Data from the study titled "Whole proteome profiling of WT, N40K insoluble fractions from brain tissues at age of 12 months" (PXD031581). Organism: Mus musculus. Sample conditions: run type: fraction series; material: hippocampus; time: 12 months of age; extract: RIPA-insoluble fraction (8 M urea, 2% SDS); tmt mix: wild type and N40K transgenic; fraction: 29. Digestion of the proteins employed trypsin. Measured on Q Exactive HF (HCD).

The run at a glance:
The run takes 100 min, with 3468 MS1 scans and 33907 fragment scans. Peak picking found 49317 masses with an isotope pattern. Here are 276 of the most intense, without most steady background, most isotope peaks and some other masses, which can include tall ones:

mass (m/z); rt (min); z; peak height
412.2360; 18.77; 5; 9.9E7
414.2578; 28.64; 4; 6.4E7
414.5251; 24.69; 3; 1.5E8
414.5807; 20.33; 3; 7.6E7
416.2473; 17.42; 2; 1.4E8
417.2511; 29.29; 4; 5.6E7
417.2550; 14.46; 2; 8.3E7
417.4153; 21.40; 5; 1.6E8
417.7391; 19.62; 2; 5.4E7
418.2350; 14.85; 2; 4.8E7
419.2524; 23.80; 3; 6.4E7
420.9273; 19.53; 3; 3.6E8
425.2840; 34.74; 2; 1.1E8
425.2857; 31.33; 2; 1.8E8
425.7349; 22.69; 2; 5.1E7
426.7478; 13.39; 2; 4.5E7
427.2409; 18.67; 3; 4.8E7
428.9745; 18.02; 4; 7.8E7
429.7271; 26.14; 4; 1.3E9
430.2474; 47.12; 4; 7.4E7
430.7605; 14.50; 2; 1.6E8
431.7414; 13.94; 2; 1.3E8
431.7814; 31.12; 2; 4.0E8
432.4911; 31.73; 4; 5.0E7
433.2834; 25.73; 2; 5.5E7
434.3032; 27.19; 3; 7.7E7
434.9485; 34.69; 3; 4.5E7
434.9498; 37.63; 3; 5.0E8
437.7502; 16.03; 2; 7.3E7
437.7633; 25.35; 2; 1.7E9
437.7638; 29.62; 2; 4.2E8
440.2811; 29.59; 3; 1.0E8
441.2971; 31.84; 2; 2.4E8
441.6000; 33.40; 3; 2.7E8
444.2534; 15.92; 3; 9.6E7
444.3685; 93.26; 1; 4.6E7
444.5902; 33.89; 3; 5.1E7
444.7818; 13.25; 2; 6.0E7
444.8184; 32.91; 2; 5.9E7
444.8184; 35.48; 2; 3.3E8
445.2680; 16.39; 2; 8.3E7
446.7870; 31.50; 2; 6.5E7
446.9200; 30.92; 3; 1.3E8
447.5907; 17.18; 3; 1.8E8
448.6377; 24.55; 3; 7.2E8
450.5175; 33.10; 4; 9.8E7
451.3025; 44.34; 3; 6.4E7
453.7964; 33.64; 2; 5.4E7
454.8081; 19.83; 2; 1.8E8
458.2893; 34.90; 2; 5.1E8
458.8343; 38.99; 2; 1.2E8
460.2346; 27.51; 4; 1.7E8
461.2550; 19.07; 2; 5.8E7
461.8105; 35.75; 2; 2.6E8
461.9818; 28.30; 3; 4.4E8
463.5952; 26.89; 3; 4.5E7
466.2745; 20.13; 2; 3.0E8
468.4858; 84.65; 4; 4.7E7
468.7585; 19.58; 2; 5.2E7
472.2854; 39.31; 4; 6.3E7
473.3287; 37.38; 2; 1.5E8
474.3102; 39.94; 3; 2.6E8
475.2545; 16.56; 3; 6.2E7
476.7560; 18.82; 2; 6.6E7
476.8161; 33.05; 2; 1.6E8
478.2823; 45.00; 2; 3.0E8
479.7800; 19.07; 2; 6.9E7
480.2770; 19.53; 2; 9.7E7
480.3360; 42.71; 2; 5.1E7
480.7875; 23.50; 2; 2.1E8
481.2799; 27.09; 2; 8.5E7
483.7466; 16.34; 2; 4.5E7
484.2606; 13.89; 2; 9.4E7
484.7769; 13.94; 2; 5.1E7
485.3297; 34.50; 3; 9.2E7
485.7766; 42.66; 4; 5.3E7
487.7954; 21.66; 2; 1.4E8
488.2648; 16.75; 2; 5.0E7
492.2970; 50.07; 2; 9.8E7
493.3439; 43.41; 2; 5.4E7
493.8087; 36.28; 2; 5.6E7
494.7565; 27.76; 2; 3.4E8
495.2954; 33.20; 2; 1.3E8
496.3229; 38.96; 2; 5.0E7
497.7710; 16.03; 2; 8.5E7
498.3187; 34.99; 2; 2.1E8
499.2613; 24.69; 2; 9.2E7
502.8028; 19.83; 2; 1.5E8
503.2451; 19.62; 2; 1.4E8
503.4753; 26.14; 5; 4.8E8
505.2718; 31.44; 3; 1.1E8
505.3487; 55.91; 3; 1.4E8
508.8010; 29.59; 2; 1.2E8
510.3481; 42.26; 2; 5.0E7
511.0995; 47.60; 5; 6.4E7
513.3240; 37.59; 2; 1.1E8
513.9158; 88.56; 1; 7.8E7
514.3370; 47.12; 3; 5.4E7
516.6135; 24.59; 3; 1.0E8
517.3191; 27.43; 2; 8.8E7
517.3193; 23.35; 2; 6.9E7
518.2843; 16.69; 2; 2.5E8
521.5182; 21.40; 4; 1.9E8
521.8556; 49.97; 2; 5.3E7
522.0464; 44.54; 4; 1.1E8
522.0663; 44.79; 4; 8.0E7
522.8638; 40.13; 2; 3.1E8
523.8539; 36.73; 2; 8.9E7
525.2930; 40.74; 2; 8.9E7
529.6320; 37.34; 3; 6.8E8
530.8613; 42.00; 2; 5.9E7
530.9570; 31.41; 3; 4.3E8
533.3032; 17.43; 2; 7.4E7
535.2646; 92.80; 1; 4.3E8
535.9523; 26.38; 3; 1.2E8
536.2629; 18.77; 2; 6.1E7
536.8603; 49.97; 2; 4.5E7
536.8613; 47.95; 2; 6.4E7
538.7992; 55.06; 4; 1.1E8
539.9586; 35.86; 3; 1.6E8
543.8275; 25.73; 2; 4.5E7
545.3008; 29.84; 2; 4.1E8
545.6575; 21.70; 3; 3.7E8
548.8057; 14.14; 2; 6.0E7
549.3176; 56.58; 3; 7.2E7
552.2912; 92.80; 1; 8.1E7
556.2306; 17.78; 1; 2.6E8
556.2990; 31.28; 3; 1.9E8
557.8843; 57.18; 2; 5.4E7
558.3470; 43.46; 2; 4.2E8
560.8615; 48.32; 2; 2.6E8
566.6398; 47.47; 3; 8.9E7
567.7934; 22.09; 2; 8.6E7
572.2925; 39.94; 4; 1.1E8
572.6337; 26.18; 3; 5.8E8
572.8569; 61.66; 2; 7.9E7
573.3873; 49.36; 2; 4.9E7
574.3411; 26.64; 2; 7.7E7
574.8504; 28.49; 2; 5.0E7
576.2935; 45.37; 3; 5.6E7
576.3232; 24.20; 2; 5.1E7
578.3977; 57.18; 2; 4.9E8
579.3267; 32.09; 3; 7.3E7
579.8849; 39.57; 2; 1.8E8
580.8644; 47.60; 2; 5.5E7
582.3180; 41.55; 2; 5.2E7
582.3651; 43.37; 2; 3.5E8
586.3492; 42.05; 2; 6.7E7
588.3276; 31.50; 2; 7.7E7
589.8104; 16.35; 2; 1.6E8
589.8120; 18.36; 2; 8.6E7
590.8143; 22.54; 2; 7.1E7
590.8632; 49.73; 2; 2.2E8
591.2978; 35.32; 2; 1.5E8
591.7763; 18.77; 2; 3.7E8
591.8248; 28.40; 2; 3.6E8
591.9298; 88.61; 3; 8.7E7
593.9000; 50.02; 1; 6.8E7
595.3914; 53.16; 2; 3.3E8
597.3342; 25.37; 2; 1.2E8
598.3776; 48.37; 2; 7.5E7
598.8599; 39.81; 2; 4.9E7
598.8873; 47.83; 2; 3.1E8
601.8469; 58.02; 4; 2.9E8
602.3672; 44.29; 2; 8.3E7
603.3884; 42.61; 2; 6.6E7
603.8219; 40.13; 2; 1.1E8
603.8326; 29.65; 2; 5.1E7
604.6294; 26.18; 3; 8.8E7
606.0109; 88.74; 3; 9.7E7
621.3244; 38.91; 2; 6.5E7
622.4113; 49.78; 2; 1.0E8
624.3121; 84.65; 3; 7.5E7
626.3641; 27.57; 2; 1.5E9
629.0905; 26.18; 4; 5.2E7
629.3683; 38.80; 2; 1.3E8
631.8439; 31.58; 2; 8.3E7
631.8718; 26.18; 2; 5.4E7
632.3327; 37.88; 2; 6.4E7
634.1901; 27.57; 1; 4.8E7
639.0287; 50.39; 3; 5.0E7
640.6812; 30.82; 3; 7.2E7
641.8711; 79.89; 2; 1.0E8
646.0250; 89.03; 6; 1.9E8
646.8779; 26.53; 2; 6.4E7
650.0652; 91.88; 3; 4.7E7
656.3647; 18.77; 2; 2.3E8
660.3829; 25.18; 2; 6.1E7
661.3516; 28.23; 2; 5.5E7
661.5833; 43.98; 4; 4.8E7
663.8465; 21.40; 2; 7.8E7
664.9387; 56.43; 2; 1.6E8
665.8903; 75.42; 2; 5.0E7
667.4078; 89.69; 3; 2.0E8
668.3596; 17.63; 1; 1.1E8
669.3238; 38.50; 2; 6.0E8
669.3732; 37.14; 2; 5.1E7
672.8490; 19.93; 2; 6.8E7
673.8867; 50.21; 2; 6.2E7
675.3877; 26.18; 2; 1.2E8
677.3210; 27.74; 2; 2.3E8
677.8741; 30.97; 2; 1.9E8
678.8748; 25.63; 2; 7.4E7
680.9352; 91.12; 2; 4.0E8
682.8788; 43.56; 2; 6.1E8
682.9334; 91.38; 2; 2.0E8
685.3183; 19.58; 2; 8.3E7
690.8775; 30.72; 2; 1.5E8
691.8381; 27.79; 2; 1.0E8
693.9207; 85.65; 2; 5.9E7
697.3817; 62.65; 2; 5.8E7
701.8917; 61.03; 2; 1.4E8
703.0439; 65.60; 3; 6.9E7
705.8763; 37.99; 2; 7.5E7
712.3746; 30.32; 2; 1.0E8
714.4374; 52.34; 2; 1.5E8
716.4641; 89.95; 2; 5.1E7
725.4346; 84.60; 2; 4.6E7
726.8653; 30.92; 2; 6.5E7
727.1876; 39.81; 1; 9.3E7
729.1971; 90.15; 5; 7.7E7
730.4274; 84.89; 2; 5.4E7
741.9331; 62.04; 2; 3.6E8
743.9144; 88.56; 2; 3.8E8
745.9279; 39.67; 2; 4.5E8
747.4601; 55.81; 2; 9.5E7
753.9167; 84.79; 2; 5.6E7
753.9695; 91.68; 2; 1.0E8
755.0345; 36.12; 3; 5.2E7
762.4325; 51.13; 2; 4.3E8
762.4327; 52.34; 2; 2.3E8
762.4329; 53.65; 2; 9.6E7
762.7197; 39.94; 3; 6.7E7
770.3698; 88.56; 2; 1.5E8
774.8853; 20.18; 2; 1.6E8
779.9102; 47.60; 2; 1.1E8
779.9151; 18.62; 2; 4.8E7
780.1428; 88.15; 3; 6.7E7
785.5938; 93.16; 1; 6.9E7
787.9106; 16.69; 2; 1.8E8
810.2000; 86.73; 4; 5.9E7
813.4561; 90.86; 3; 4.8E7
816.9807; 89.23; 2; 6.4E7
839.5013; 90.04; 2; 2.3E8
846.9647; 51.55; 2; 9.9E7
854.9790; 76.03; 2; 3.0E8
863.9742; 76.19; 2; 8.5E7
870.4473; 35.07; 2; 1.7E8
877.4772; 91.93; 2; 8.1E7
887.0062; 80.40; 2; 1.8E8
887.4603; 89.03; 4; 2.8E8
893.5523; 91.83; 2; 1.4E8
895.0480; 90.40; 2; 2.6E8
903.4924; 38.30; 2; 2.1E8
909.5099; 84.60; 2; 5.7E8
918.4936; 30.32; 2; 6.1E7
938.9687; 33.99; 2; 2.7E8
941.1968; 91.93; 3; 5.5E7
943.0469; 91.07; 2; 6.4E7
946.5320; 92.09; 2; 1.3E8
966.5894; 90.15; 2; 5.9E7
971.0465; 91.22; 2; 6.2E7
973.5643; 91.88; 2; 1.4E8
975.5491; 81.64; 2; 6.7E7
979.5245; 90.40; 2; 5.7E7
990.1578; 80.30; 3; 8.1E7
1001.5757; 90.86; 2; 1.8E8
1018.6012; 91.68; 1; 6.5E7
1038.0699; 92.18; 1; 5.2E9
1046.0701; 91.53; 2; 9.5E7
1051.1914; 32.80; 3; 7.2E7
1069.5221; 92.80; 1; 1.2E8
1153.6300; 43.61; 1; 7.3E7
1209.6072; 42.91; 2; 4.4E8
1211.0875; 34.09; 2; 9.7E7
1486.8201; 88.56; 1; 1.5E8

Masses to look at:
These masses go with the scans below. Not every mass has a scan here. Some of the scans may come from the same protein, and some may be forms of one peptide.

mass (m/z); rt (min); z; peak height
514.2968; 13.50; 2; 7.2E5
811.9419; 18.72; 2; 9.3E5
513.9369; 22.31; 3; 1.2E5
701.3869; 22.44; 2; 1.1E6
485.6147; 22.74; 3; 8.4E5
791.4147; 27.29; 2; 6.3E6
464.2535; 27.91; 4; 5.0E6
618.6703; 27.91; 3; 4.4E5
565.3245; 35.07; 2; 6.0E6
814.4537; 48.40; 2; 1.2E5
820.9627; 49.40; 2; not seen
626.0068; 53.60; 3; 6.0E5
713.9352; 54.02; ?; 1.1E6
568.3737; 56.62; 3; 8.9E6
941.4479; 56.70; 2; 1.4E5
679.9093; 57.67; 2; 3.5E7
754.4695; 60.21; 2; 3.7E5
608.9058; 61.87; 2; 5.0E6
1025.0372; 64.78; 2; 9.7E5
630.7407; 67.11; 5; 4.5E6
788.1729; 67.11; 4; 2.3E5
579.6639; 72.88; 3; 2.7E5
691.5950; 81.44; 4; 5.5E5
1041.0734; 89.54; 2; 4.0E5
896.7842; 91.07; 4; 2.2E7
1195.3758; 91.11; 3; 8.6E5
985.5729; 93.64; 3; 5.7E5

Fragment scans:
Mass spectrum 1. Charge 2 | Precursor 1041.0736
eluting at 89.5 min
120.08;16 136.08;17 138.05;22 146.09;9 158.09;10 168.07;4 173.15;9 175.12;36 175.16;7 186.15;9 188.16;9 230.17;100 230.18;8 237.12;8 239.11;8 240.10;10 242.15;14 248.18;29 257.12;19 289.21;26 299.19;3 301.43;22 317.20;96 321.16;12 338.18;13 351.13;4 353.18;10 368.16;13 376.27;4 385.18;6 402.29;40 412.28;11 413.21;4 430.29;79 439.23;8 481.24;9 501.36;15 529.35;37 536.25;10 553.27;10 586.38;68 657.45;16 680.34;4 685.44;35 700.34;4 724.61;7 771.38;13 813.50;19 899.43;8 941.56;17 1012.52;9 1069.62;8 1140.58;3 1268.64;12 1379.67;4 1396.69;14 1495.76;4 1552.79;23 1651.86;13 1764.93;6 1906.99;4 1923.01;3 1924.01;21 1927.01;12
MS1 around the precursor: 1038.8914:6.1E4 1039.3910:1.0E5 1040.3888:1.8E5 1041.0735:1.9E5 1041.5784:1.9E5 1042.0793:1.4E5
What it could be: {"(tmt)-SLVGVQQQLQAFNTYR": "99%"}
Source protein: Spectrin beta chain, non-erythrocytic 1 (Sptbn1, Q62261)
Fragment annotation: 175.12 = y1; 338.18 = y2; 439.23 = y3; 553.27 = y4; 700.34 = y5; 771.38 = y6; 899.43 = y7; 1012.52 = y8; 1140.58 = y9; 1268.64 = y10; 1396.69 = y11; 1495.76 = y12; 1552.79 = y13; 1651.86 = y14; 1764.93 = y15; 317.20 = b1; 430.29 = b2; 529.35 = b3; 586.38 = b4; 685.44 = b5; 813.50 = b6; 941.56 = b7; 1069.62 = b8; 158.09 = y1-NH3; 321.16 = y2-NH3; 536.25 = y4-NH3; 1379.67 = y11-NH3; 412.28 = b2-H2O; 289.21 = a1; 402.29 = a2; 501.36 = a3; 657.45 = a5; 242.15 = int. QL; 257.12 = int. QQ; 385.18 = int. QQQ; 413.21 = int. GVQQ; 120.08 = F immonium; 136.08 = Y immonium; 230.17 = whole tag

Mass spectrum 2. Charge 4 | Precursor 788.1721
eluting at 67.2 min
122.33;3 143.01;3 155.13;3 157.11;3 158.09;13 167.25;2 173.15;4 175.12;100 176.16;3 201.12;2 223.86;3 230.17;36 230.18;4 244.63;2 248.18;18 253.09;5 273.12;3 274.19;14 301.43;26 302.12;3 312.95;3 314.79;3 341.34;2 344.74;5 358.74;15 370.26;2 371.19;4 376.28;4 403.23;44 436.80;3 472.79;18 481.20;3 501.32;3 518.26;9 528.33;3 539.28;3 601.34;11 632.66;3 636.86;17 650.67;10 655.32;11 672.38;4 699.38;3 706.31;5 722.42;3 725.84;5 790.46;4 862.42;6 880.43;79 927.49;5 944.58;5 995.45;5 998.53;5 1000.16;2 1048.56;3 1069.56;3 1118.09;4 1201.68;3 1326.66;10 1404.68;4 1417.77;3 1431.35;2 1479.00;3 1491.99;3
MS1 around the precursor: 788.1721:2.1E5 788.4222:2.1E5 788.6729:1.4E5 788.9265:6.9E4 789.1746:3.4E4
What it could be: {"(tmt)-K(tmt)EIDQEAAVEVSQLRDPQHDLDR": "99%"}
Source protein: Cytochrome b-c1 complex subunit Rieske, mitochondrial (Uqcrfs1, Q9CR68)
Fragment annotation: 175.12 = y1; 403.23 = y3; 518.26 = y4; 655.32 = y5; 880.43 = y7; 995.45 = y8; 358.74 = b2^2+; 944.58 = b4; 472.79 = b4^2+; 1201.68 = b6; 601.34 = b6^2+; 636.86 = b7^2+; 672.38 = b8^2+; 157.11 = y1-H2O; 158.09 = y1-NH3; 273.12 = y2-NH3; 862.42 = y7-H2O; 253.09 = int. HD; 371.19 = int. EAAV; 481.20 = int. HDLD; 706.31 = int. PQHDLD; 230.17 = whole tag

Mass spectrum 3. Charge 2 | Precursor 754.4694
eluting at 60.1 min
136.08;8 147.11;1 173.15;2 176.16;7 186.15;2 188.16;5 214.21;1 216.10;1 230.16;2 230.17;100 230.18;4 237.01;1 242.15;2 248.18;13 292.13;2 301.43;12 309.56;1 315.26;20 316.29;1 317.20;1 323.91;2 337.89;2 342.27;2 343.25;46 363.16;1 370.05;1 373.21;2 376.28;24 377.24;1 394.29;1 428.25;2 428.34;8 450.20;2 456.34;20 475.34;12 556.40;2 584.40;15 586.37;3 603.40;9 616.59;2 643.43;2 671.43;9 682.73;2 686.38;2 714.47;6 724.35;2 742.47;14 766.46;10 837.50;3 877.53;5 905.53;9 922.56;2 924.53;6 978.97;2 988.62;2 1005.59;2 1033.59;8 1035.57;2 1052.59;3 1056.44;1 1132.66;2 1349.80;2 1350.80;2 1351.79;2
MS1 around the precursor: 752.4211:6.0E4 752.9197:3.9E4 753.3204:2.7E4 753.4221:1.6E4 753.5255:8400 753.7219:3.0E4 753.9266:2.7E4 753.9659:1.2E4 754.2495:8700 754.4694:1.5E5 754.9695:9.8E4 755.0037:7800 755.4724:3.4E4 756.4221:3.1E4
What it could be: {"(tmt)-LIQSAYQVK(tmt)": "99%"}
Source protein: Ecotropic viral integration site 5 protein (Evi5, P97366)
Fragment annotation: 376.28 = y1; 475.34 = y2; 603.40 = y3; 766.46 = y4; 837.50 = y5; 924.53 = y6; 1052.59 = y7; 343.25 = b1; 456.34 = b2; 584.40 = b3; 671.43 = b4; 742.47 = b5; 905.53 = b6; 1033.59 = b7; 1132.66 = b8; 586.37 = y3-NH3; 1035.57 = y7-NH3; 315.26 = a1; 428.34 = a2; 556.40 = a3; 643.43 = a4; 714.47 = a5; 877.53 = a6; 1005.59 = a7; 216.10 = int. QS; 242.15 = int. IQ; 292.13 = int. YQ; 363.16 = int. AYQ; 450.20 = int. QSAY; 136.08 = Y immonium; 230.17 = whole tag

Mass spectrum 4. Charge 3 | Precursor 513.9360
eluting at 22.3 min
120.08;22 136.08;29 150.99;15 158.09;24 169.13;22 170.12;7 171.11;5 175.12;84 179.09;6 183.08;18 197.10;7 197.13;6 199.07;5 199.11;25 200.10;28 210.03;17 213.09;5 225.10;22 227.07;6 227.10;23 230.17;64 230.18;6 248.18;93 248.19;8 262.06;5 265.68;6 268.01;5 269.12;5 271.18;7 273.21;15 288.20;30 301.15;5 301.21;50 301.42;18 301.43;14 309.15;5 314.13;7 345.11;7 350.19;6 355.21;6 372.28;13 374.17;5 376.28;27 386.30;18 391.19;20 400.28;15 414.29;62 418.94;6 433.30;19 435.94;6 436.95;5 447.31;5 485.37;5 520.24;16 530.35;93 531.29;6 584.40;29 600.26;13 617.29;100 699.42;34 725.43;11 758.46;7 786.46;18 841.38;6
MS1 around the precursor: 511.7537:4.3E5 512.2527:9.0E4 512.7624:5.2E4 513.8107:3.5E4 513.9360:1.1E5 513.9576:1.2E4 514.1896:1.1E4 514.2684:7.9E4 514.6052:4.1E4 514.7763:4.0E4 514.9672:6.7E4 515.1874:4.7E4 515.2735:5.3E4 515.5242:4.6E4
What it could be: {"(tmt)-ALVADSHPESER": "99%"}
Source protein: Spectrin beta chain, non-erythrocytic 1 (Sptbn1, Q62261)
Fragment annotation: 175.12 = y1; 391.19 = y3; 520.24 = y4; 617.29 = y5; 309.15 = y5^2+; 841.38 = y7; 301.21 = b1; 414.29 = b2; 584.40 = b4; 699.42 = b5; 786.46 = b6; 158.09 = y1-NH3; 374.17 = y3-NH3; 600.26 = y5-NH3; 273.21 = a1; 386.30 = a2; 485.37 = a3; 758.46 = a6; 314.13 = int. PES; 230.17 = whole tag

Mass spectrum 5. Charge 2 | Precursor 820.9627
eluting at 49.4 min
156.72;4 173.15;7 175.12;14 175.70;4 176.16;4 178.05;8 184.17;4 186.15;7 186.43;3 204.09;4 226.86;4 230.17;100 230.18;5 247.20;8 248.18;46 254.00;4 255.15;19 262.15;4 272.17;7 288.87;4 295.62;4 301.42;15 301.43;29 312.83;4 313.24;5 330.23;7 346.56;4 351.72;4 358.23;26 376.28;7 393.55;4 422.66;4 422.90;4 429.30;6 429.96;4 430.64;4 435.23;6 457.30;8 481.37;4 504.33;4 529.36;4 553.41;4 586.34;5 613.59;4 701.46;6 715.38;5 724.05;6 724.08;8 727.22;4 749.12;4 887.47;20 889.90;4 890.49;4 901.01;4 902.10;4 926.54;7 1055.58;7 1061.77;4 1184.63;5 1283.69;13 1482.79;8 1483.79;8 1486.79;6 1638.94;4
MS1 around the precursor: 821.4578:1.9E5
What it could be: {"(tmt)-QVEETAVAAAVAPR": "99%"}
Source protein: Transmembrane protein 145 (Tmem145, Q8C4U2)
Fragment annotation: 175.12 = y1; 272.17 = y2; 926.54 = y10; 1055.58 = y11; 1184.63 = y12; 1283.69 = y13; 358.23 = b1; 457.30 = b2; 586.34 = b3; 715.38 = b4; 887.47 = b6; 255.15 = y2-NH3; 330.23 = a1; 429.30 = a2; 230.17 = whole tag

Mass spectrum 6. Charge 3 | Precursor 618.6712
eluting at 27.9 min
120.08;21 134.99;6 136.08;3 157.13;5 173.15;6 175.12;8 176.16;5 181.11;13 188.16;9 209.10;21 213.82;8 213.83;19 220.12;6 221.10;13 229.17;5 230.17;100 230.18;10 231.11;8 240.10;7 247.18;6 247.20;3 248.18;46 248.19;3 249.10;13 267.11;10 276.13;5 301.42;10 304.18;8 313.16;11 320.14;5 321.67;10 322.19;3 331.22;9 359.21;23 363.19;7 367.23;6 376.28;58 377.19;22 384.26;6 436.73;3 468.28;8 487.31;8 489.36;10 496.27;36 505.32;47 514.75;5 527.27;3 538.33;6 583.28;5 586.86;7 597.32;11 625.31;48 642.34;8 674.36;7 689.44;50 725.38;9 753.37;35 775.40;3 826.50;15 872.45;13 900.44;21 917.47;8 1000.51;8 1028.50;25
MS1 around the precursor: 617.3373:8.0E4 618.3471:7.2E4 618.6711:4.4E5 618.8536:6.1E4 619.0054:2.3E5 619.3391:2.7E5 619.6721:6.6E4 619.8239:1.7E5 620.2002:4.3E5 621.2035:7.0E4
What it could be: {"(tmt)-EHEQFQHAIEK(tmt)": "99%"}
Source protein: Triple functional domain protein (Trio, Q0KL02)
Fragment annotation: 376.28 = y1; 505.32 = y2; 689.44 = y4; 826.50 = y5; 359.21 = b1; 496.27 = b2; 625.31 = b3; 313.16 = b3^2+; 753.37 = b4; 377.19 = b4^2+; 900.44 = b5; 1028.50 = b6; 514.75 = b6^2+; 583.28 = b7^2+; 487.31 = y2-H2O; 331.22 = a1; 468.28 = a2; 597.32 = a3; 725.38 = a4; 872.45 = a5; 1000.51 = a6; 181.11 = int. HA-CO; 209.10 = int. HA; 249.10 = int. HE-H2O; 267.11 = int. HE; 276.13 = int. QF; 322.19 = int. HAI; 120.08 = F immonium; 230.17 = whole tag

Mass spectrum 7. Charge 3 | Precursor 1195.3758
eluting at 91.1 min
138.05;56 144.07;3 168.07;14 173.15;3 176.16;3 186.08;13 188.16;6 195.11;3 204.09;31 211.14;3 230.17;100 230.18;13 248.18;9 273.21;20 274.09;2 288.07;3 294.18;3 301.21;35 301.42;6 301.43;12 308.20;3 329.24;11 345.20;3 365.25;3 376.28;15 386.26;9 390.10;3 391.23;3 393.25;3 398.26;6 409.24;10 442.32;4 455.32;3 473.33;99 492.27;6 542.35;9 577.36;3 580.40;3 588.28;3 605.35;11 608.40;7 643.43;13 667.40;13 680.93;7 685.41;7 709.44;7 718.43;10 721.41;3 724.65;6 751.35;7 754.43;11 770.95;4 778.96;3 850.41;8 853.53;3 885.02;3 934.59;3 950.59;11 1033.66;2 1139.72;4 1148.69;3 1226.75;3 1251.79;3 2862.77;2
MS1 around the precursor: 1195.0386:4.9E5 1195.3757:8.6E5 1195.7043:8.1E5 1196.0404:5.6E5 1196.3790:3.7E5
What it could be: {"(tmt)-APPLTPSK(tmt)PPVVVDWASGVSPK(tmt)PDPK(tmt) via the M+1 peak": "90%"}
Source protein: RAS guanyl-releasing protein 1 (Rasgrp1, Q9Z1S3)
Fragment annotation: 376.28 = y1; 473.33 = y2; 685.41 = y4; 1139.72 = y6; 1226.75 = y7; 301.21 = b1; 398.26 = b2; 608.40 = b4; 709.44 = b5; 455.32 = y2-H2O; 667.40 = y4-H2O; 273.21 = a1; 580.40 = a4; 294.18 = int. PPV; 308.20 = int. PPL; 393.25 = int. PPVV; 409.24 = int. PPLT; 542.35 = int. PSK(tmt); 853.53 = int. PLTPSK(tmt); 230.17 = whole tag

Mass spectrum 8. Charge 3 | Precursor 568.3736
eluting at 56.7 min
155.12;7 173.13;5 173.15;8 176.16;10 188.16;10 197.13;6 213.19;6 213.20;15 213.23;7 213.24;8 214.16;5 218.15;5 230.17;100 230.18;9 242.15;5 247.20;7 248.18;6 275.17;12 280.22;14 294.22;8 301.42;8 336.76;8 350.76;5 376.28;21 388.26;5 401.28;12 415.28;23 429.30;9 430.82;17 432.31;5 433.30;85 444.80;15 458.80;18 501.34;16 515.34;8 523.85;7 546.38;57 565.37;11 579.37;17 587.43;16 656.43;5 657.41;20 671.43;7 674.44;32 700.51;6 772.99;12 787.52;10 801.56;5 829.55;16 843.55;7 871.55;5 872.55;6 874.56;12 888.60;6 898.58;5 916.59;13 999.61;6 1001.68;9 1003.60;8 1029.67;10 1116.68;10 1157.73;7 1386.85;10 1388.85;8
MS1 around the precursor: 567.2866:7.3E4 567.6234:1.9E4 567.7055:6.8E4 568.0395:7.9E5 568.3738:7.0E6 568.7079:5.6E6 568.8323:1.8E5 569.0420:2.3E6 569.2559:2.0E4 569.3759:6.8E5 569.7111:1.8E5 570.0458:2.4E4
What it could be: {"(tmt)-K(tmt)IESLQLGK(tmt)": "99%"}
Source protein: RAS guanyl-releasing protein 1 (Rasgrp1, Q9Z1S3)
Fragment annotation: 376.28 = y1; 433.30 = y2; 546.38 = y3; 674.44 = y4; 787.52 = y5; 874.56 = y6; 1003.60 = y7; 1116.68 = y8; 587.43 = b1; 294.22 = b1^2+; 700.51 = b2; 350.76 = b2^2+; 829.55 = b3; 415.28 = b3^2+; 916.59 = b4; 458.80 = b4^2+; 1029.67 = b5; 515.34 = b5^2+; 1157.73 = b6; 579.37 = b6^2+; 656.43 = y4-H2O; 657.41 = y4-NH3; 898.58 = b4-H2O; 801.56 = a3; 888.60 = a4; 1001.68 = a5; 214.16 = int. LQ-CO; 242.15 = int. LQ; 230.17 = whole tag

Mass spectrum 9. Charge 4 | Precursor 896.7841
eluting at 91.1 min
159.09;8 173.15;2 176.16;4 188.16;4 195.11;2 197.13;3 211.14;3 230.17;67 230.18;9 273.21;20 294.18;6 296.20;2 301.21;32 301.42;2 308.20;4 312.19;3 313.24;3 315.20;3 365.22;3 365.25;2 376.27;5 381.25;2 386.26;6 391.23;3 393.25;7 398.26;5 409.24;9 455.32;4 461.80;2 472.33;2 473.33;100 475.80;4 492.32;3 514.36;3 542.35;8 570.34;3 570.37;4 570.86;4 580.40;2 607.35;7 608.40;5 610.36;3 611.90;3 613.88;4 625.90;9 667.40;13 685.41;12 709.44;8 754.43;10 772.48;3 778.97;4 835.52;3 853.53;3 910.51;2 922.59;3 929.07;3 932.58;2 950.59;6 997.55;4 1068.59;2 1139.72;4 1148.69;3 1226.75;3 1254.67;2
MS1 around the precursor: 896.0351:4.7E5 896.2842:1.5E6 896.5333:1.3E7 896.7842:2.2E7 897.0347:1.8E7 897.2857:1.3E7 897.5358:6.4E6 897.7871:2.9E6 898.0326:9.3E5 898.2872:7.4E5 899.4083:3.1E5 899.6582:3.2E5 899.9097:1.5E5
What it could be: {"(tmt)-APPLTPSK(tmt)PPVVVDWASGVSPK(tmt)PDPK(tmt) via the M+1 peak": "90%"}
Source protein: RAS guanyl-releasing protein 1 (Rasgrp1, Q9Z1S3)
Fragment annotation: 376.27 = y1; 473.33 = y2; 685.41 = y4; 1139.72 = y6; 570.37 = y6^2+; 1226.75 = y7; 613.88 = y7^2+; 301.21 = b1; 398.26 = b2; 608.40 = b4; 709.44 = b5; 625.90 = b8^2+; 772.48 = b11^2+; 929.07 = b14^2+; 455.32 = y2-H2O; 570.34 = y3-H2O; 667.40 = y4-H2O; 273.21 = a1; 580.40 = a4; 195.11 = int. PP; 197.13 = int. PV; 211.14 = int. PL; 294.18 = int. PPV; 296.20 = int. PVV; 308.20 = int. PPL; 312.19 = int. PLT; 393.25 = int. PPVV; 409.24 = int. PPLT; 492.32 = int. PPVVV; 542.35 = int. PSK(tmt); 607.35 = int. PPVVVD; 835.52 = int. PSK(tmt)PPV; 853.53 = int. PLTPSK(tmt); 159.09 = W immonium; 230.17 = whole tag; 570.86 = y6^2+ iso1

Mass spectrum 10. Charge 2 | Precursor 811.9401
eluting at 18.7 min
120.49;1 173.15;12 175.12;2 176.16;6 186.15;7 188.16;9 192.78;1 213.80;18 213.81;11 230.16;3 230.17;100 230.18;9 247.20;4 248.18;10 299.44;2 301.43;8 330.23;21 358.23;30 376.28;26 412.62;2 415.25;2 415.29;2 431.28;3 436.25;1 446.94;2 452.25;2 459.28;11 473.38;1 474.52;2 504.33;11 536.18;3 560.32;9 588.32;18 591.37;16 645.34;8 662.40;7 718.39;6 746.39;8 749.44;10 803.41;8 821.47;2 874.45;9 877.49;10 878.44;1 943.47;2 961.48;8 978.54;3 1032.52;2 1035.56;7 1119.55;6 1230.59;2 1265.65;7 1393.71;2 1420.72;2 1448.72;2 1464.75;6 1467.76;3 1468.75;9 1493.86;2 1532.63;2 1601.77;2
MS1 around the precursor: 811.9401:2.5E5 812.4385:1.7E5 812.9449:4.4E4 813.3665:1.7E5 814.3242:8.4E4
What it could be: {"(tmt)-QTEGTGASASQK(tmt)": "99%"}
Source protein: Next to BRCA1 gene 1 protein (Nbr1, P97432)
Fragment annotation: 376.28 = y1; 504.33 = y2; 591.37 = y3; 662.40 = y4; 749.44 = y5; 877.49 = y7; 978.54 = y8; 1035.56 = y9; 1265.65 = y11; 358.23 = b1; 459.28 = b2; 588.32 = b3; 645.34 = b4; 746.39 = b5; 803.41 = b6; 874.45 = b7; 961.48 = b8; 1032.52 = b9; 1119.55 = b10; 943.47 = b8-H2O; 330.23 = a1; 431.28 = a2; 560.32 = a3; 718.39 = a5; 230.17 = whole tag

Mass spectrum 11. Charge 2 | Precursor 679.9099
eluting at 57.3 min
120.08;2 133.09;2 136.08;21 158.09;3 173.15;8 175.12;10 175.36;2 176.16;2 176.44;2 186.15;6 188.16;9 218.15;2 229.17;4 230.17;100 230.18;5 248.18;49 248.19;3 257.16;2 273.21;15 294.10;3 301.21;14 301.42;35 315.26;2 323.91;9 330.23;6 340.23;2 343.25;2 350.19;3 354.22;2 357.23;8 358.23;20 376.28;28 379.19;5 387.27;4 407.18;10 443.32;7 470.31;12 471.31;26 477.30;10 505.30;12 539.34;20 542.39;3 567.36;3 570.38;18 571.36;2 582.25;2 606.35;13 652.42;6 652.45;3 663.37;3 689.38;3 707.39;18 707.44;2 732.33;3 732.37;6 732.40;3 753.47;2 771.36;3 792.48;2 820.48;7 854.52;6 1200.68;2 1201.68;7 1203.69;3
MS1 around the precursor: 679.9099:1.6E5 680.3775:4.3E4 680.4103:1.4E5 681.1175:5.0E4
What it could be: {"(tmt)-AGFTTIYK(tmt)": "99%"}
Source protein: Leucine-rich glioma-inactivated protein 1 (Lgi1, Q9JIA1)
Fragment annotation: 376.28 = y1; 539.34 = y2; 652.42 = y3; 753.47 = y4; 854.52 = y5; 301.21 = b1; 358.23 = b2; 505.30 = b3; 606.35 = b4; 707.39 = b5; 820.48 = b6; 689.38 = b5-H2O; 273.21 = a1; 330.23 = a2; 477.30 = a3; 792.48 = a6; 120.08 = F immonium; 136.08 = Y immonium; 230.17 = whole tag

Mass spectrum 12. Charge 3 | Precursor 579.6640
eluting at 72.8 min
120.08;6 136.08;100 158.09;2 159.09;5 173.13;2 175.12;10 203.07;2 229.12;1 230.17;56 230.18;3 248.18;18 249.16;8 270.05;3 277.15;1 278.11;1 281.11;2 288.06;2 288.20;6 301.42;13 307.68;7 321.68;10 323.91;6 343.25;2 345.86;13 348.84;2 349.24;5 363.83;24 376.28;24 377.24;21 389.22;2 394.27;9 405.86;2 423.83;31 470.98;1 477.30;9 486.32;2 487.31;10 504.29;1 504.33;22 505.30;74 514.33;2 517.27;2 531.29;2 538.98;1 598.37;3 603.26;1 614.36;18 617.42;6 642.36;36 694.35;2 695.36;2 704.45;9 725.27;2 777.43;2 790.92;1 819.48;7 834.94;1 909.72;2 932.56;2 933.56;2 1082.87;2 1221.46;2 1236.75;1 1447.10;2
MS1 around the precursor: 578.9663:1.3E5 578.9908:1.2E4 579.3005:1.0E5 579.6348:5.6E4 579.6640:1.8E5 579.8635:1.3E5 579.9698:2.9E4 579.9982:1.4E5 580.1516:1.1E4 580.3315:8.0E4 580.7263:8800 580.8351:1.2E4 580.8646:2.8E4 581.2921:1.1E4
What it could be: {"(tmt)-FQHYLDSLQK(tmt)": "99%"}
Source protein: Cytosolic carboxypeptidase 6 (Agbl4, Q09LZ8)
Fragment annotation: 376.28 = y1; 504.33 = y2; 617.42 = y3; 704.45 = y4; 819.48 = y5; 932.56 = y6; 377.24 = b1; 505.30 = b2; 642.36 = b3; 321.68 = b3^2+; 517.27 = b6^2+; 486.32 = y2-H2O; 487.31 = y2-NH3; 349.24 = a1; 477.30 = a2; 614.36 = a3; 203.07 = int. DS; 229.12 = int. LD; 249.16 = int. YL-CO; 277.15 = int. YL; 120.08 = F immonium; 136.08 = Y immonium; 230.17 = whole tag; 933.56 = y6 iso1

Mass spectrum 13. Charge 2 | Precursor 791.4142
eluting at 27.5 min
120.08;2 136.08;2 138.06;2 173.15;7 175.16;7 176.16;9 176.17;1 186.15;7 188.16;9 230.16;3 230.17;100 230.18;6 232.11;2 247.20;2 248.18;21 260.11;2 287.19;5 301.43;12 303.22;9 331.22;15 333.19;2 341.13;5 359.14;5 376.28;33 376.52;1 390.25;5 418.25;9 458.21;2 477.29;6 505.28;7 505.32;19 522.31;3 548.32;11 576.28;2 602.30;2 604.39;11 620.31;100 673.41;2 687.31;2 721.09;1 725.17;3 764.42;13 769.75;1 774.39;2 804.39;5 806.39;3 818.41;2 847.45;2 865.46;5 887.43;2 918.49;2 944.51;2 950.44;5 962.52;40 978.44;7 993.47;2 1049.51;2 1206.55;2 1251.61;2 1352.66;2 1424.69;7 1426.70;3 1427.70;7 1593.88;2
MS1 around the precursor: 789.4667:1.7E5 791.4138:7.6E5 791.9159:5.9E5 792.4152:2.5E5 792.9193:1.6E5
What it could be: {"(tmt)-TSSDPTC(cam)VEK(tmt)": "99%"}
Source protein: Exportin-1 (Xpo1, Q6P5F9)
Fragment annotation: 376.28 = y1; 505.32 = y2; 604.39 = y3; 764.42 = y4; 865.46 = y5; 962.52 = y6; 1251.61 = y9; 331.22 = b1; 418.25 = b2; 505.28 = b3; 620.31 = b4; 818.41 = b6; 978.44 = b7; 1206.55 = b9; 847.45 = y5-H2O; 944.51 = y6-H2O; 602.30 = b4-H2O; 303.22 = a1; 390.25 = a2; 477.29 = a3; 950.44 = a7; 232.11 = int. C(cam)V-CO; 260.11 = int. C(cam)V; 341.13 = int. PTC(cam)-H2O; 359.14 = int. PTC(cam); 458.21 = int. PTC(cam)V; 230.17 = whole tag

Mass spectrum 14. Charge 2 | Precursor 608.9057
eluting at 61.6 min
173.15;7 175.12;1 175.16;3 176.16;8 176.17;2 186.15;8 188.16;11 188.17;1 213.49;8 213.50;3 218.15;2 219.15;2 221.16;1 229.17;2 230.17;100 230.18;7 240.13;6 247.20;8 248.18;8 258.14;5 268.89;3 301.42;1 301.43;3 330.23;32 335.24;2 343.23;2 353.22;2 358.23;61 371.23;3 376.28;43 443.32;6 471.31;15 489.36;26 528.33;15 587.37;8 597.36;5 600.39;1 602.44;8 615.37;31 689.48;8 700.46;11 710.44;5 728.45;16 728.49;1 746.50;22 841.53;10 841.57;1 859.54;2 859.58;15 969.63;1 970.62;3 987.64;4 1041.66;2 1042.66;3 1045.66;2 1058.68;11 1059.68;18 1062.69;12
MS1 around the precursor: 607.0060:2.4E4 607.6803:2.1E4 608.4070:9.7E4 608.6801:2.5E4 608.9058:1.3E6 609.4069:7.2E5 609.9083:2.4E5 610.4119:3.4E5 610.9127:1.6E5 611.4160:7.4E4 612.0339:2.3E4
What it could be: {"(tmt)-QLGSILK(tmt)": "99%"}
Source protein: Exportin-1 (Xpo1, Q6P5F9) (or a close relative)
Fragment annotation: 376.28 = y1; 489.36 = y2; 602.44 = y3; 689.48 = y4; 746.50 = y5; 859.58 = y6; 358.23 = b1; 471.31 = b2; 528.33 = b3; 615.37 = b4; 728.45 = b5; 841.53 = b6; 728.49 = y5-H2O; 841.57 = y6-H2O; 597.36 = b4-H2O; 710.44 = b5-H2O; 330.23 = a1; 443.32 = a2; 587.37 = a4; 700.46 = a5; 600.39 = prec-NH3^2+; 240.13 = int. LGS-H2O; 258.14 = int. LGS; 371.23 = int. LGSI; 230.17 = whole tag

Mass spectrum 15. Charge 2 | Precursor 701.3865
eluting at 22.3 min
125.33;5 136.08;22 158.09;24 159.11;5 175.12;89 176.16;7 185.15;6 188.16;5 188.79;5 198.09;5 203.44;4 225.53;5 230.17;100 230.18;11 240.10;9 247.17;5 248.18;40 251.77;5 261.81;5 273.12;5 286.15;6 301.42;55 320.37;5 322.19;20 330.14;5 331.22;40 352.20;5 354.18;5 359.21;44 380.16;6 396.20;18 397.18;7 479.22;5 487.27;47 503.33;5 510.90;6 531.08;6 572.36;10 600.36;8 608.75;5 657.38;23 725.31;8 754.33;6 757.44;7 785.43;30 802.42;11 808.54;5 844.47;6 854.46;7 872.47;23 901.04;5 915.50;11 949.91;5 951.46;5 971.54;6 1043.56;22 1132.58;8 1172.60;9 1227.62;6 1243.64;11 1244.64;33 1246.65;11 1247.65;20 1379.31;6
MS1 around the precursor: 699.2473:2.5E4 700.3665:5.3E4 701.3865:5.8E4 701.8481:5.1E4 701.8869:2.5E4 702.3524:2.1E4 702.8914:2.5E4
What it could be: {"(tmt)-EQLGQSVQQR": "99%"}
Source protein: Cytosolic carboxypeptidase 6 (Agbl4, Q09LZ8)
Fragment annotation: 175.12 = y1; 802.42 = y7; 915.50 = y8; 1043.56 = y9; 359.21 = b1; 487.27 = b2; 600.36 = b3; 657.38 = b4; 785.43 = b5; 872.47 = b6; 971.54 = b7; 158.09 = y1-NH3; 286.15 = y2-NH3; 854.46 = b6-H2O; 331.22 = a1; 572.36 = a3; 757.44 = a5; 844.47 = a6; 273.12 = int. GQS; 230.17 = whole tag

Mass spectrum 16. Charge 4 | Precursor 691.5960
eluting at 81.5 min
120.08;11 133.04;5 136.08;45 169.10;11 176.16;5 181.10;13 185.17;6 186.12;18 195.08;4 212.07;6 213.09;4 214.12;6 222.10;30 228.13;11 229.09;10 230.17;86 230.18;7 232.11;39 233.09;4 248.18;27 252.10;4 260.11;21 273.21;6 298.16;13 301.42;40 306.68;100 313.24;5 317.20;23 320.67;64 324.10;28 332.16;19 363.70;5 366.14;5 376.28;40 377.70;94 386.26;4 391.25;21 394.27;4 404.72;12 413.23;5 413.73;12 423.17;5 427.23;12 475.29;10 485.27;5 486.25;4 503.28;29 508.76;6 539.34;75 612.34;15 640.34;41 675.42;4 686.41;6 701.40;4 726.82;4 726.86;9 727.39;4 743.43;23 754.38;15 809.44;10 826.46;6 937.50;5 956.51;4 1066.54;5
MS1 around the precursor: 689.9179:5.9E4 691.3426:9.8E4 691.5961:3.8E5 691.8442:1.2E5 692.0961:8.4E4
What it could be: {"(tmt)-SWHNVYC(cam)VINNQEM(ox)GFYK(tmt)": "90%"}
Source protein: Spectrin beta chain, non-erythrocytic 1 (Sptbn1, Q62261)
Fragment annotation: 376.28 = y1; 539.34 = y2; 686.41 = y3; 743.43 = y4; 317.20 = b1; 503.28 = b2; 640.34 = b3; 320.67 = b3^2+; 754.38 = b4; 377.70 = b4^2+; 427.23 = b5^2+; 508.76 = b6^2+; 826.46 = y5-CH4SO; 485.27 = b2-H2O; 475.29 = a2; 612.34 = a3; 186.12 = int. NV-CO; 214.12 = int. NV; 228.13 = int. IN; 229.09 = int. NN; 232.11 = int. C(cam)V-CO; 260.11 = int. C(cam)V; 324.10 = int. YC(cam); 423.17 = int. VYC(cam); 120.08 = F immonium; 133.04 = C(cam) immonium; 136.08 = Y immonium; 230.17 = whole tag

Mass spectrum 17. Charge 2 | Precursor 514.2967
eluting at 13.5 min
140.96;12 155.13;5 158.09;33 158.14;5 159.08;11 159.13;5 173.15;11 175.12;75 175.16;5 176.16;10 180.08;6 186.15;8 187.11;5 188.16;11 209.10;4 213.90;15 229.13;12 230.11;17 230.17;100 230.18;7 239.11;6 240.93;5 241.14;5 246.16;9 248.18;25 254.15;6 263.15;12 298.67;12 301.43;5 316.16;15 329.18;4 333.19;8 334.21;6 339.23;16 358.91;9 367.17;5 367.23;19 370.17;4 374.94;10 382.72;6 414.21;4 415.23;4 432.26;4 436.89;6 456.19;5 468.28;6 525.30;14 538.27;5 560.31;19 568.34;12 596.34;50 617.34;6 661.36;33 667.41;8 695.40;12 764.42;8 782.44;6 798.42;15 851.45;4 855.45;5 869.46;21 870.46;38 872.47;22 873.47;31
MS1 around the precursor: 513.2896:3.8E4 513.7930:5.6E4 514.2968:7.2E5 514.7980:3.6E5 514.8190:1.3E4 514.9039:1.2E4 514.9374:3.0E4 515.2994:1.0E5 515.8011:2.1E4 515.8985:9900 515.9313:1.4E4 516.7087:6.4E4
What it could be: {"(tmt)-HTGAVSAR": "99%"}
Source protein: Cold shock domain-containing protein E1 (Csde1, Q91W50)
Fragment annotation: 175.12 = y1; 246.16 = y2; 333.19 = y3; 432.26 = y4; 560.31 = y6; 661.36 = y7; 367.23 = b1; 468.28 = b2; 525.30 = b3; 596.34 = b4; 298.67 = b4^2+; 695.40 = b5; 782.44 = b6; 158.09 = y1-NH3; 229.13 = y2-NH3; 316.16 = y3-NH3; 415.23 = y4-NH3; 764.42 = b6-H2O; 382.72 = b6-H2O^2+; 339.23 = a1; 568.34 = a4; 667.41 = a5; 159.08 = int. TG; 187.11 = int. VS; 230.11 = int. TGA; 329.18 = int. TGAV; 230.17 = whole tag

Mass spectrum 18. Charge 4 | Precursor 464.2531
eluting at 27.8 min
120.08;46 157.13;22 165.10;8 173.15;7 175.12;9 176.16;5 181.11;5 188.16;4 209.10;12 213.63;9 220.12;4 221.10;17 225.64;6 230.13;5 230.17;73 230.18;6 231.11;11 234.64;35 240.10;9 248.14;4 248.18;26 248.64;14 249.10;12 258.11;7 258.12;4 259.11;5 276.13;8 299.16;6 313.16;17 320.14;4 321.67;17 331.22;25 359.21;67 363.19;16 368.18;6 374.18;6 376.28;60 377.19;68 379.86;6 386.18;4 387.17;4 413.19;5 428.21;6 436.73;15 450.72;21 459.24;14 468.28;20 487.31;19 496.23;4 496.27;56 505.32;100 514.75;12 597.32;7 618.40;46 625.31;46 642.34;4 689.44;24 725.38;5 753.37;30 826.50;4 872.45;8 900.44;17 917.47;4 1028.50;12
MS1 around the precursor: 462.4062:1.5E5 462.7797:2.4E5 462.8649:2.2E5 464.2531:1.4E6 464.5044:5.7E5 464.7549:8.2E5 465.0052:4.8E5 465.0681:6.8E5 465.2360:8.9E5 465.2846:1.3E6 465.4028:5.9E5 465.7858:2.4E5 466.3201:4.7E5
Same neutral mass as scan 6, at another charge and at about the same time. The peaks in common include scan 6's b4^2+, b5, b6, b6^2+, y1, y2, y4 and y5.
What it could be: {"(tmt)-EHEQFQHAIEK(tmt)": "99%"}
Source protein: Triple functional domain protein (Trio, Q0KL02)
Fragment annotation: 376.28 = y1; 505.32 = y2; 618.40 = y3; 689.44 = y4; 826.50 = y5; 359.21 = b1; 496.27 = b2; 248.64 = b2^2+; 625.31 = b3; 313.16 = b3^2+; 753.37 = b4; 377.19 = b4^2+; 900.44 = b5; 450.72 = b5^2+; 1028.50 = b6; 514.75 = b6^2+; 487.31 = y2-H2O; 368.18 = b4-H2O^2+; 331.22 = a1; 468.28 = a2; 597.32 = a3; 725.38 = a4; 872.45 = a5; 181.11 = int. HA-CO; 209.10 = int. HA; 240.10 = int. EQ-H2O; 248.14 = int. QF-CO; 258.11 = int. EQ; 276.13 = int. QF; 413.19 = int. FQH; 120.08 = F immonium; 230.17 = whole tag

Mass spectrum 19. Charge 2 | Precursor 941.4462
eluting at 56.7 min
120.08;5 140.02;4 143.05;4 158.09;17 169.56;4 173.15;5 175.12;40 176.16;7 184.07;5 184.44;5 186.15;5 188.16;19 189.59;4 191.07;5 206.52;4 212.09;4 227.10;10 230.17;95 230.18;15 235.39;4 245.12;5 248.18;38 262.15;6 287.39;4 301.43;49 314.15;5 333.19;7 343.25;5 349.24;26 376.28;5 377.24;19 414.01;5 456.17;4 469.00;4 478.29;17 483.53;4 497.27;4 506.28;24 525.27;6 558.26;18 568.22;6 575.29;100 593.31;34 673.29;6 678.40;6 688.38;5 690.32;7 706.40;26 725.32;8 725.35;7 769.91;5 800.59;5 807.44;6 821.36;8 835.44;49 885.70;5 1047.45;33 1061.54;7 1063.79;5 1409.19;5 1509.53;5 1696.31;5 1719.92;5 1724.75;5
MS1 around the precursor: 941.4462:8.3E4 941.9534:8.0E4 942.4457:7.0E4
What it could be: {"(tmt)-FESLEPEMN(deam)NQASR": "99%"}
Source protein: Spectrin beta chain, non-erythrocytic 1 (Sptbn1, Q62261)
Fragment annotation: 175.12 = y1; 262.15 = y2; 333.19 = y3; 575.29 = y5; 690.32 = y6; 821.36 = y7; 1047.45 = y9; 377.24 = b1; 506.28 = b2; 593.31 = b3; 706.40 = b4; 835.44 = b5; 1061.54 = b7; 158.09 = y1-NH3; 245.12 = y2-NH3; 558.26 = y5-NH3; 673.29 = y6-NH3; 688.38 = b4-H2O; 349.24 = a1; 478.29 = a2; 678.40 = a4; 807.44 = a5; 227.10 = int. EP; 314.15 = int. NQA; 120.08 = F immonium; 230.17 = whole tag

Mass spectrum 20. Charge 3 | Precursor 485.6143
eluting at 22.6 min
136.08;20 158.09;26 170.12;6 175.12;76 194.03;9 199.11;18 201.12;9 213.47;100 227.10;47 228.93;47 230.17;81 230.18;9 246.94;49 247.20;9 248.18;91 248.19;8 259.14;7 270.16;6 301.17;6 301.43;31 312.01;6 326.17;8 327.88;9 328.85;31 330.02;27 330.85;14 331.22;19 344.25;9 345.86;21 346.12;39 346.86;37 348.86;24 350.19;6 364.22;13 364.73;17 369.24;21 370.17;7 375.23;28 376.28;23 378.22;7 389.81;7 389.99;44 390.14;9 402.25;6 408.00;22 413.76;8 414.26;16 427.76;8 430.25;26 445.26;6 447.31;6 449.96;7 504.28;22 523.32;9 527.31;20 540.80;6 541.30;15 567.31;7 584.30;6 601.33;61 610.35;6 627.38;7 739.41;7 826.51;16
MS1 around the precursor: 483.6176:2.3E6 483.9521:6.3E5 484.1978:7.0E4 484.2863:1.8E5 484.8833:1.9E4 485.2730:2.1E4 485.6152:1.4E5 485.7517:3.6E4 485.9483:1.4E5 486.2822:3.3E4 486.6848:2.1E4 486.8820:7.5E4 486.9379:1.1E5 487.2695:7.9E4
What it could be: {"(tmt)-RPGSQVPEVTR": "99%"}
Source protein: Disheveled-associated activator of morphogenesis 2 (Daam2, Q80U19)
Fragment annotation: 175.12 = y1; 375.23 = y3; 504.28 = y4; 601.33 = y5; 301.17 = y5^2+; 627.38 = b4; 378.22 = b5^2+; 427.76 = b6^2+; 540.80 = b8^2+; 158.09 = y1-NH3; 259.14 = y2-NH3; 584.30 = y5-NH3; 523.32 = b3-NH3; 610.35 = b4-NH3; 326.17 = int. VPE; 370.17 = int. PGSQ; 230.17 = whole tag

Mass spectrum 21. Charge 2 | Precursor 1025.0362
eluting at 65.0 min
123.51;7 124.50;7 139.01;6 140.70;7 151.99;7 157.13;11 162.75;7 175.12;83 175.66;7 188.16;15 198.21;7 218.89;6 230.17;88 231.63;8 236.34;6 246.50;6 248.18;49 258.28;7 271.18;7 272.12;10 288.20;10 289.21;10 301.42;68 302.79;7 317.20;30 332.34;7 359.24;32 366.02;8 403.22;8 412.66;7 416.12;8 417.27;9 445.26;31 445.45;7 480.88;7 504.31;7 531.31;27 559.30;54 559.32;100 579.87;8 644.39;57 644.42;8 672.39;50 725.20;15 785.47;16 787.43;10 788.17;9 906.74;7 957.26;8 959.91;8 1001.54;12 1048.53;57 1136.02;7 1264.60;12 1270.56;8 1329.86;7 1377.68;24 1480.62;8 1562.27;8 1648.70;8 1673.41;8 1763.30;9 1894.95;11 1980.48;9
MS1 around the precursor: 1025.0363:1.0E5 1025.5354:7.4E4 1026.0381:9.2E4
What it could be: {"(tmt)-SQNIITDSSSLN(deam)AEAIR": "98%"}
Source protein: Spectrin beta chain, non-erythrocytic 1 (Sptbn1, Q62261)
Fragment annotation: 175.12 = y1; 288.20 = y2; 359.24 = y3; 559.32 = y5; 787.43 = y7; 1048.53 = y10; 1264.60 = y12; 1377.68 = y13; 317.20 = b1; 445.26 = b2; 559.30 = b3; 672.39 = b4; 785.47 = b5; 1001.54 = b7; 271.18 = y2-NH3; 289.21 = a1; 417.27 = a2; 531.31 = a3; 644.39 = a4; 272.12 = int. AEA; 230.17 = whole tag

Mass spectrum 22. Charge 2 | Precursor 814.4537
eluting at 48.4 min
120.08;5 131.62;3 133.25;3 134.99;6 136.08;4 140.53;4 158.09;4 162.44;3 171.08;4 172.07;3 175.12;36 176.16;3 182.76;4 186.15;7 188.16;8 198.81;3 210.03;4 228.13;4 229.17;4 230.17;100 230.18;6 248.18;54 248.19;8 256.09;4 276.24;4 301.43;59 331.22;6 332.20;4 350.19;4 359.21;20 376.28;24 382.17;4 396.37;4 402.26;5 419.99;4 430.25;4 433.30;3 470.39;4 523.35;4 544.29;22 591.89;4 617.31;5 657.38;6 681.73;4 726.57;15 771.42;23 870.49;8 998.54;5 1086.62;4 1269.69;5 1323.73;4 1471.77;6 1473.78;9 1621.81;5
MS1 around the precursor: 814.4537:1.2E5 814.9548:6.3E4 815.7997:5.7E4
What it could be: {"(tmt)-EANLNVQQVVER": "99%"}
Source protein: Centrosomal protein of 290 kDa (Cep290, Q6A078)
Fragment annotation: 175.12 = y1; 1269.69 = y11; 359.21 = b1; 430.25 = b2; 544.29 = b3; 657.38 = b4; 771.42 = b5; 870.49 = b6; 998.54 = b7; 158.09 = y1-NH3; 331.22 = a1; 402.26 = a2; 230.17 = whole tag

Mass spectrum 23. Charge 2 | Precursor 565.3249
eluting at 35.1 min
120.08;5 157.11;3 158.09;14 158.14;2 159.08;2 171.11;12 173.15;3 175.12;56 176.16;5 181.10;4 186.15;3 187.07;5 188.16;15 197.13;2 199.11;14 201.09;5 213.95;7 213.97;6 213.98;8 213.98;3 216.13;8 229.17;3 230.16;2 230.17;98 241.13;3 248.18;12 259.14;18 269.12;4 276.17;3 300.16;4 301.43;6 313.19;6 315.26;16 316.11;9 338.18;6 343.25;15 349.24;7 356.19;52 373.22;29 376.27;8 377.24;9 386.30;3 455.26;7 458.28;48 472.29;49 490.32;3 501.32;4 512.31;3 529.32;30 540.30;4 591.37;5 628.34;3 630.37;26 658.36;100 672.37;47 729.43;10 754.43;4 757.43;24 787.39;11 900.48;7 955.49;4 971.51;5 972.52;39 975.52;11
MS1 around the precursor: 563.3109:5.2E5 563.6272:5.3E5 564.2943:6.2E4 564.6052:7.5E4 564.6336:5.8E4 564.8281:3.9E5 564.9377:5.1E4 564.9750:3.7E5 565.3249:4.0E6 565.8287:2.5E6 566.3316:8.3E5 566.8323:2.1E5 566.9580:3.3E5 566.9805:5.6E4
What it could be: {"(tmt)-LDAEVPTR": "99%"}
Source protein: Plakophilin-1 (Pkp1, P97350)
Fragment annotation: 175.12 = y1; 276.17 = y2; 373.22 = y3; 472.29 = y4; 672.37 = y6; 787.39 = y7; 343.25 = b1; 458.28 = b2; 529.32 = b3; 658.36 = b4; 757.43 = b5; 157.11 = y1-H2O; 158.09 = y1-NH3; 259.14 = y2-NH3; 356.19 = y3-NH3; 455.26 = y4-NH3; 315.26 = a1; 501.32 = a3; 630.37 = a4; 729.43 = a5; 159.08 = int. DA-CO; 171.11 = int. PT-CO; 181.10 = int. PT-H2O; 187.07 = int. DA; 197.13 = int. VP; 199.11 = int. PT; 201.09 = int. AE; 300.16 = int. AEV; 316.11 = int. DAE; 230.17 = whole tag

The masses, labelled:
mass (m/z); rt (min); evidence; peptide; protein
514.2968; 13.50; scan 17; (tmt)-HTGAVSAR; Csde1
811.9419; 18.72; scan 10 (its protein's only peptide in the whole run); (tmt)-QTEGTGASASQK(tmt); Nbr1 (rests on one peptide)
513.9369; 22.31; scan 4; (tmt)-ALVADSHPESER; Sptbn1
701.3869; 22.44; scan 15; (tmt)-EQLGQSVQQR; Agbl4
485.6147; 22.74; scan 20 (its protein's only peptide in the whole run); (tmt)-RPGSQVPEVTR; Daam2 (rests on one peptide)
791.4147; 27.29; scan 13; (tmt)-TSSDPTC(cam)VEK(tmt); Xpo1
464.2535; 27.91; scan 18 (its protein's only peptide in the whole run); (tmt)-EHEQFQHAIEK(tmt); Trio (rests on one peptide)
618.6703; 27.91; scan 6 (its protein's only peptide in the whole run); (tmt)-EHEQFQHAIEK(tmt); Trio (rests on one peptide)
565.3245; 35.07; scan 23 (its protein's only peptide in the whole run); (tmt)-LDAEVPTR; Pkp1 (rests on one peptide)
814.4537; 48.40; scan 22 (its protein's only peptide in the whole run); (tmt)-EANLNVQQVVER; Cep290 (rests on one peptide)
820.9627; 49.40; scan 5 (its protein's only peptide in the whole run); (tmt)-QVEETAVAAAVAPR; Tmem145 (rests on one peptide)
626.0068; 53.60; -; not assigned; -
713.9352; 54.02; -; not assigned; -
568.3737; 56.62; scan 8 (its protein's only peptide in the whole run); (tmt)-K(tmt)IESLQLGK(tmt); Rasgrp1 (rests on one peptide)
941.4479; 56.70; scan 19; (tmt)-FESLEPEMN(deam)NQASR; Sptbn1
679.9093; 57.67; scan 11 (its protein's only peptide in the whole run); (tmt)-AGFTTIYK(tmt); Lgi1 (rests on one peptide)
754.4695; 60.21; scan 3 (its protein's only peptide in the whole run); (tmt)-LIQSAYQVK(tmt); Evi5 (rests on one peptide)
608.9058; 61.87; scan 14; (tmt)-QLGSILK(tmt); Xpo1 (or a close relative)
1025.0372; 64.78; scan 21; (tmt)-SQNIITDSSSLN(deam)AEAIR; Sptbn1
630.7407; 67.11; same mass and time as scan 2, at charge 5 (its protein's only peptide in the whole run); (tmt)-K(tmt)EIDQEAAVEVSQLRDPQHDLDR; Uqcrfs1 (rests on one peptide)
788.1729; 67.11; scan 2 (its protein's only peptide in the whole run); (tmt)-K(tmt)EIDQEAAVEVSQLRDPQHDLDR; Uqcrfs1 (rests on one peptide)
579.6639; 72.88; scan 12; (tmt)-FQHYLDSLQK(tmt); Agbl4
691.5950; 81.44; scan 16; (tmt)-SWHNVYC(cam)VINNQEM(ox)GFYK(tmt); Sptbn1
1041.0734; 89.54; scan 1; (tmt)-SLVGVQQQLQAFNTYR; Sptbn1
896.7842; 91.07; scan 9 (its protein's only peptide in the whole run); (tmt)-APPLTPSK(tmt)PPVVVDWASGVSPK(tmt)PDPK(tmt) via the M+1 peak; Rasgrp1 (rests on one peptide)
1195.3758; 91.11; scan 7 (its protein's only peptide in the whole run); (tmt)-APPLTPSK(tmt)PPVVVDWASGVSPK(tmt)PDPK(tmt) via the M+1 peak; Rasgrp1 (rests on one peptide)
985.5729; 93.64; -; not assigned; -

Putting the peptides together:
- Scans 1, 4, 16, 19 and 21: 5 peptides of Spectrin beta chain, non-erythrocytic 1 (Sptbn1, Q62261). These scans cover residues 333-348, 891-904, 1548-1564, 1657-1668 and 2220-2237 of its 2363 residues.
- Scans 7, 8 and 9: 2 peptides of RAS guanyl-releasing protein 1 (Rasgrp1, Q9Z1S3). These scans cover residues 440-465 and 773-781 of its 795 residues.
- Scans 12 and 15: 2 peptides of Cytosolic carboxypeptidase 6 (Agbl4, Q09LZ8). These scans cover residues 174-183 and 192-201 of its 540 residues.
- Scans 13 and 14: 2 peptides of Exportin-1 (Xpo1, Q6P5F9). These scans cover residues 113-122 and 687-693 of its 1071 residues. 1 of the peptides could also come from a close relative.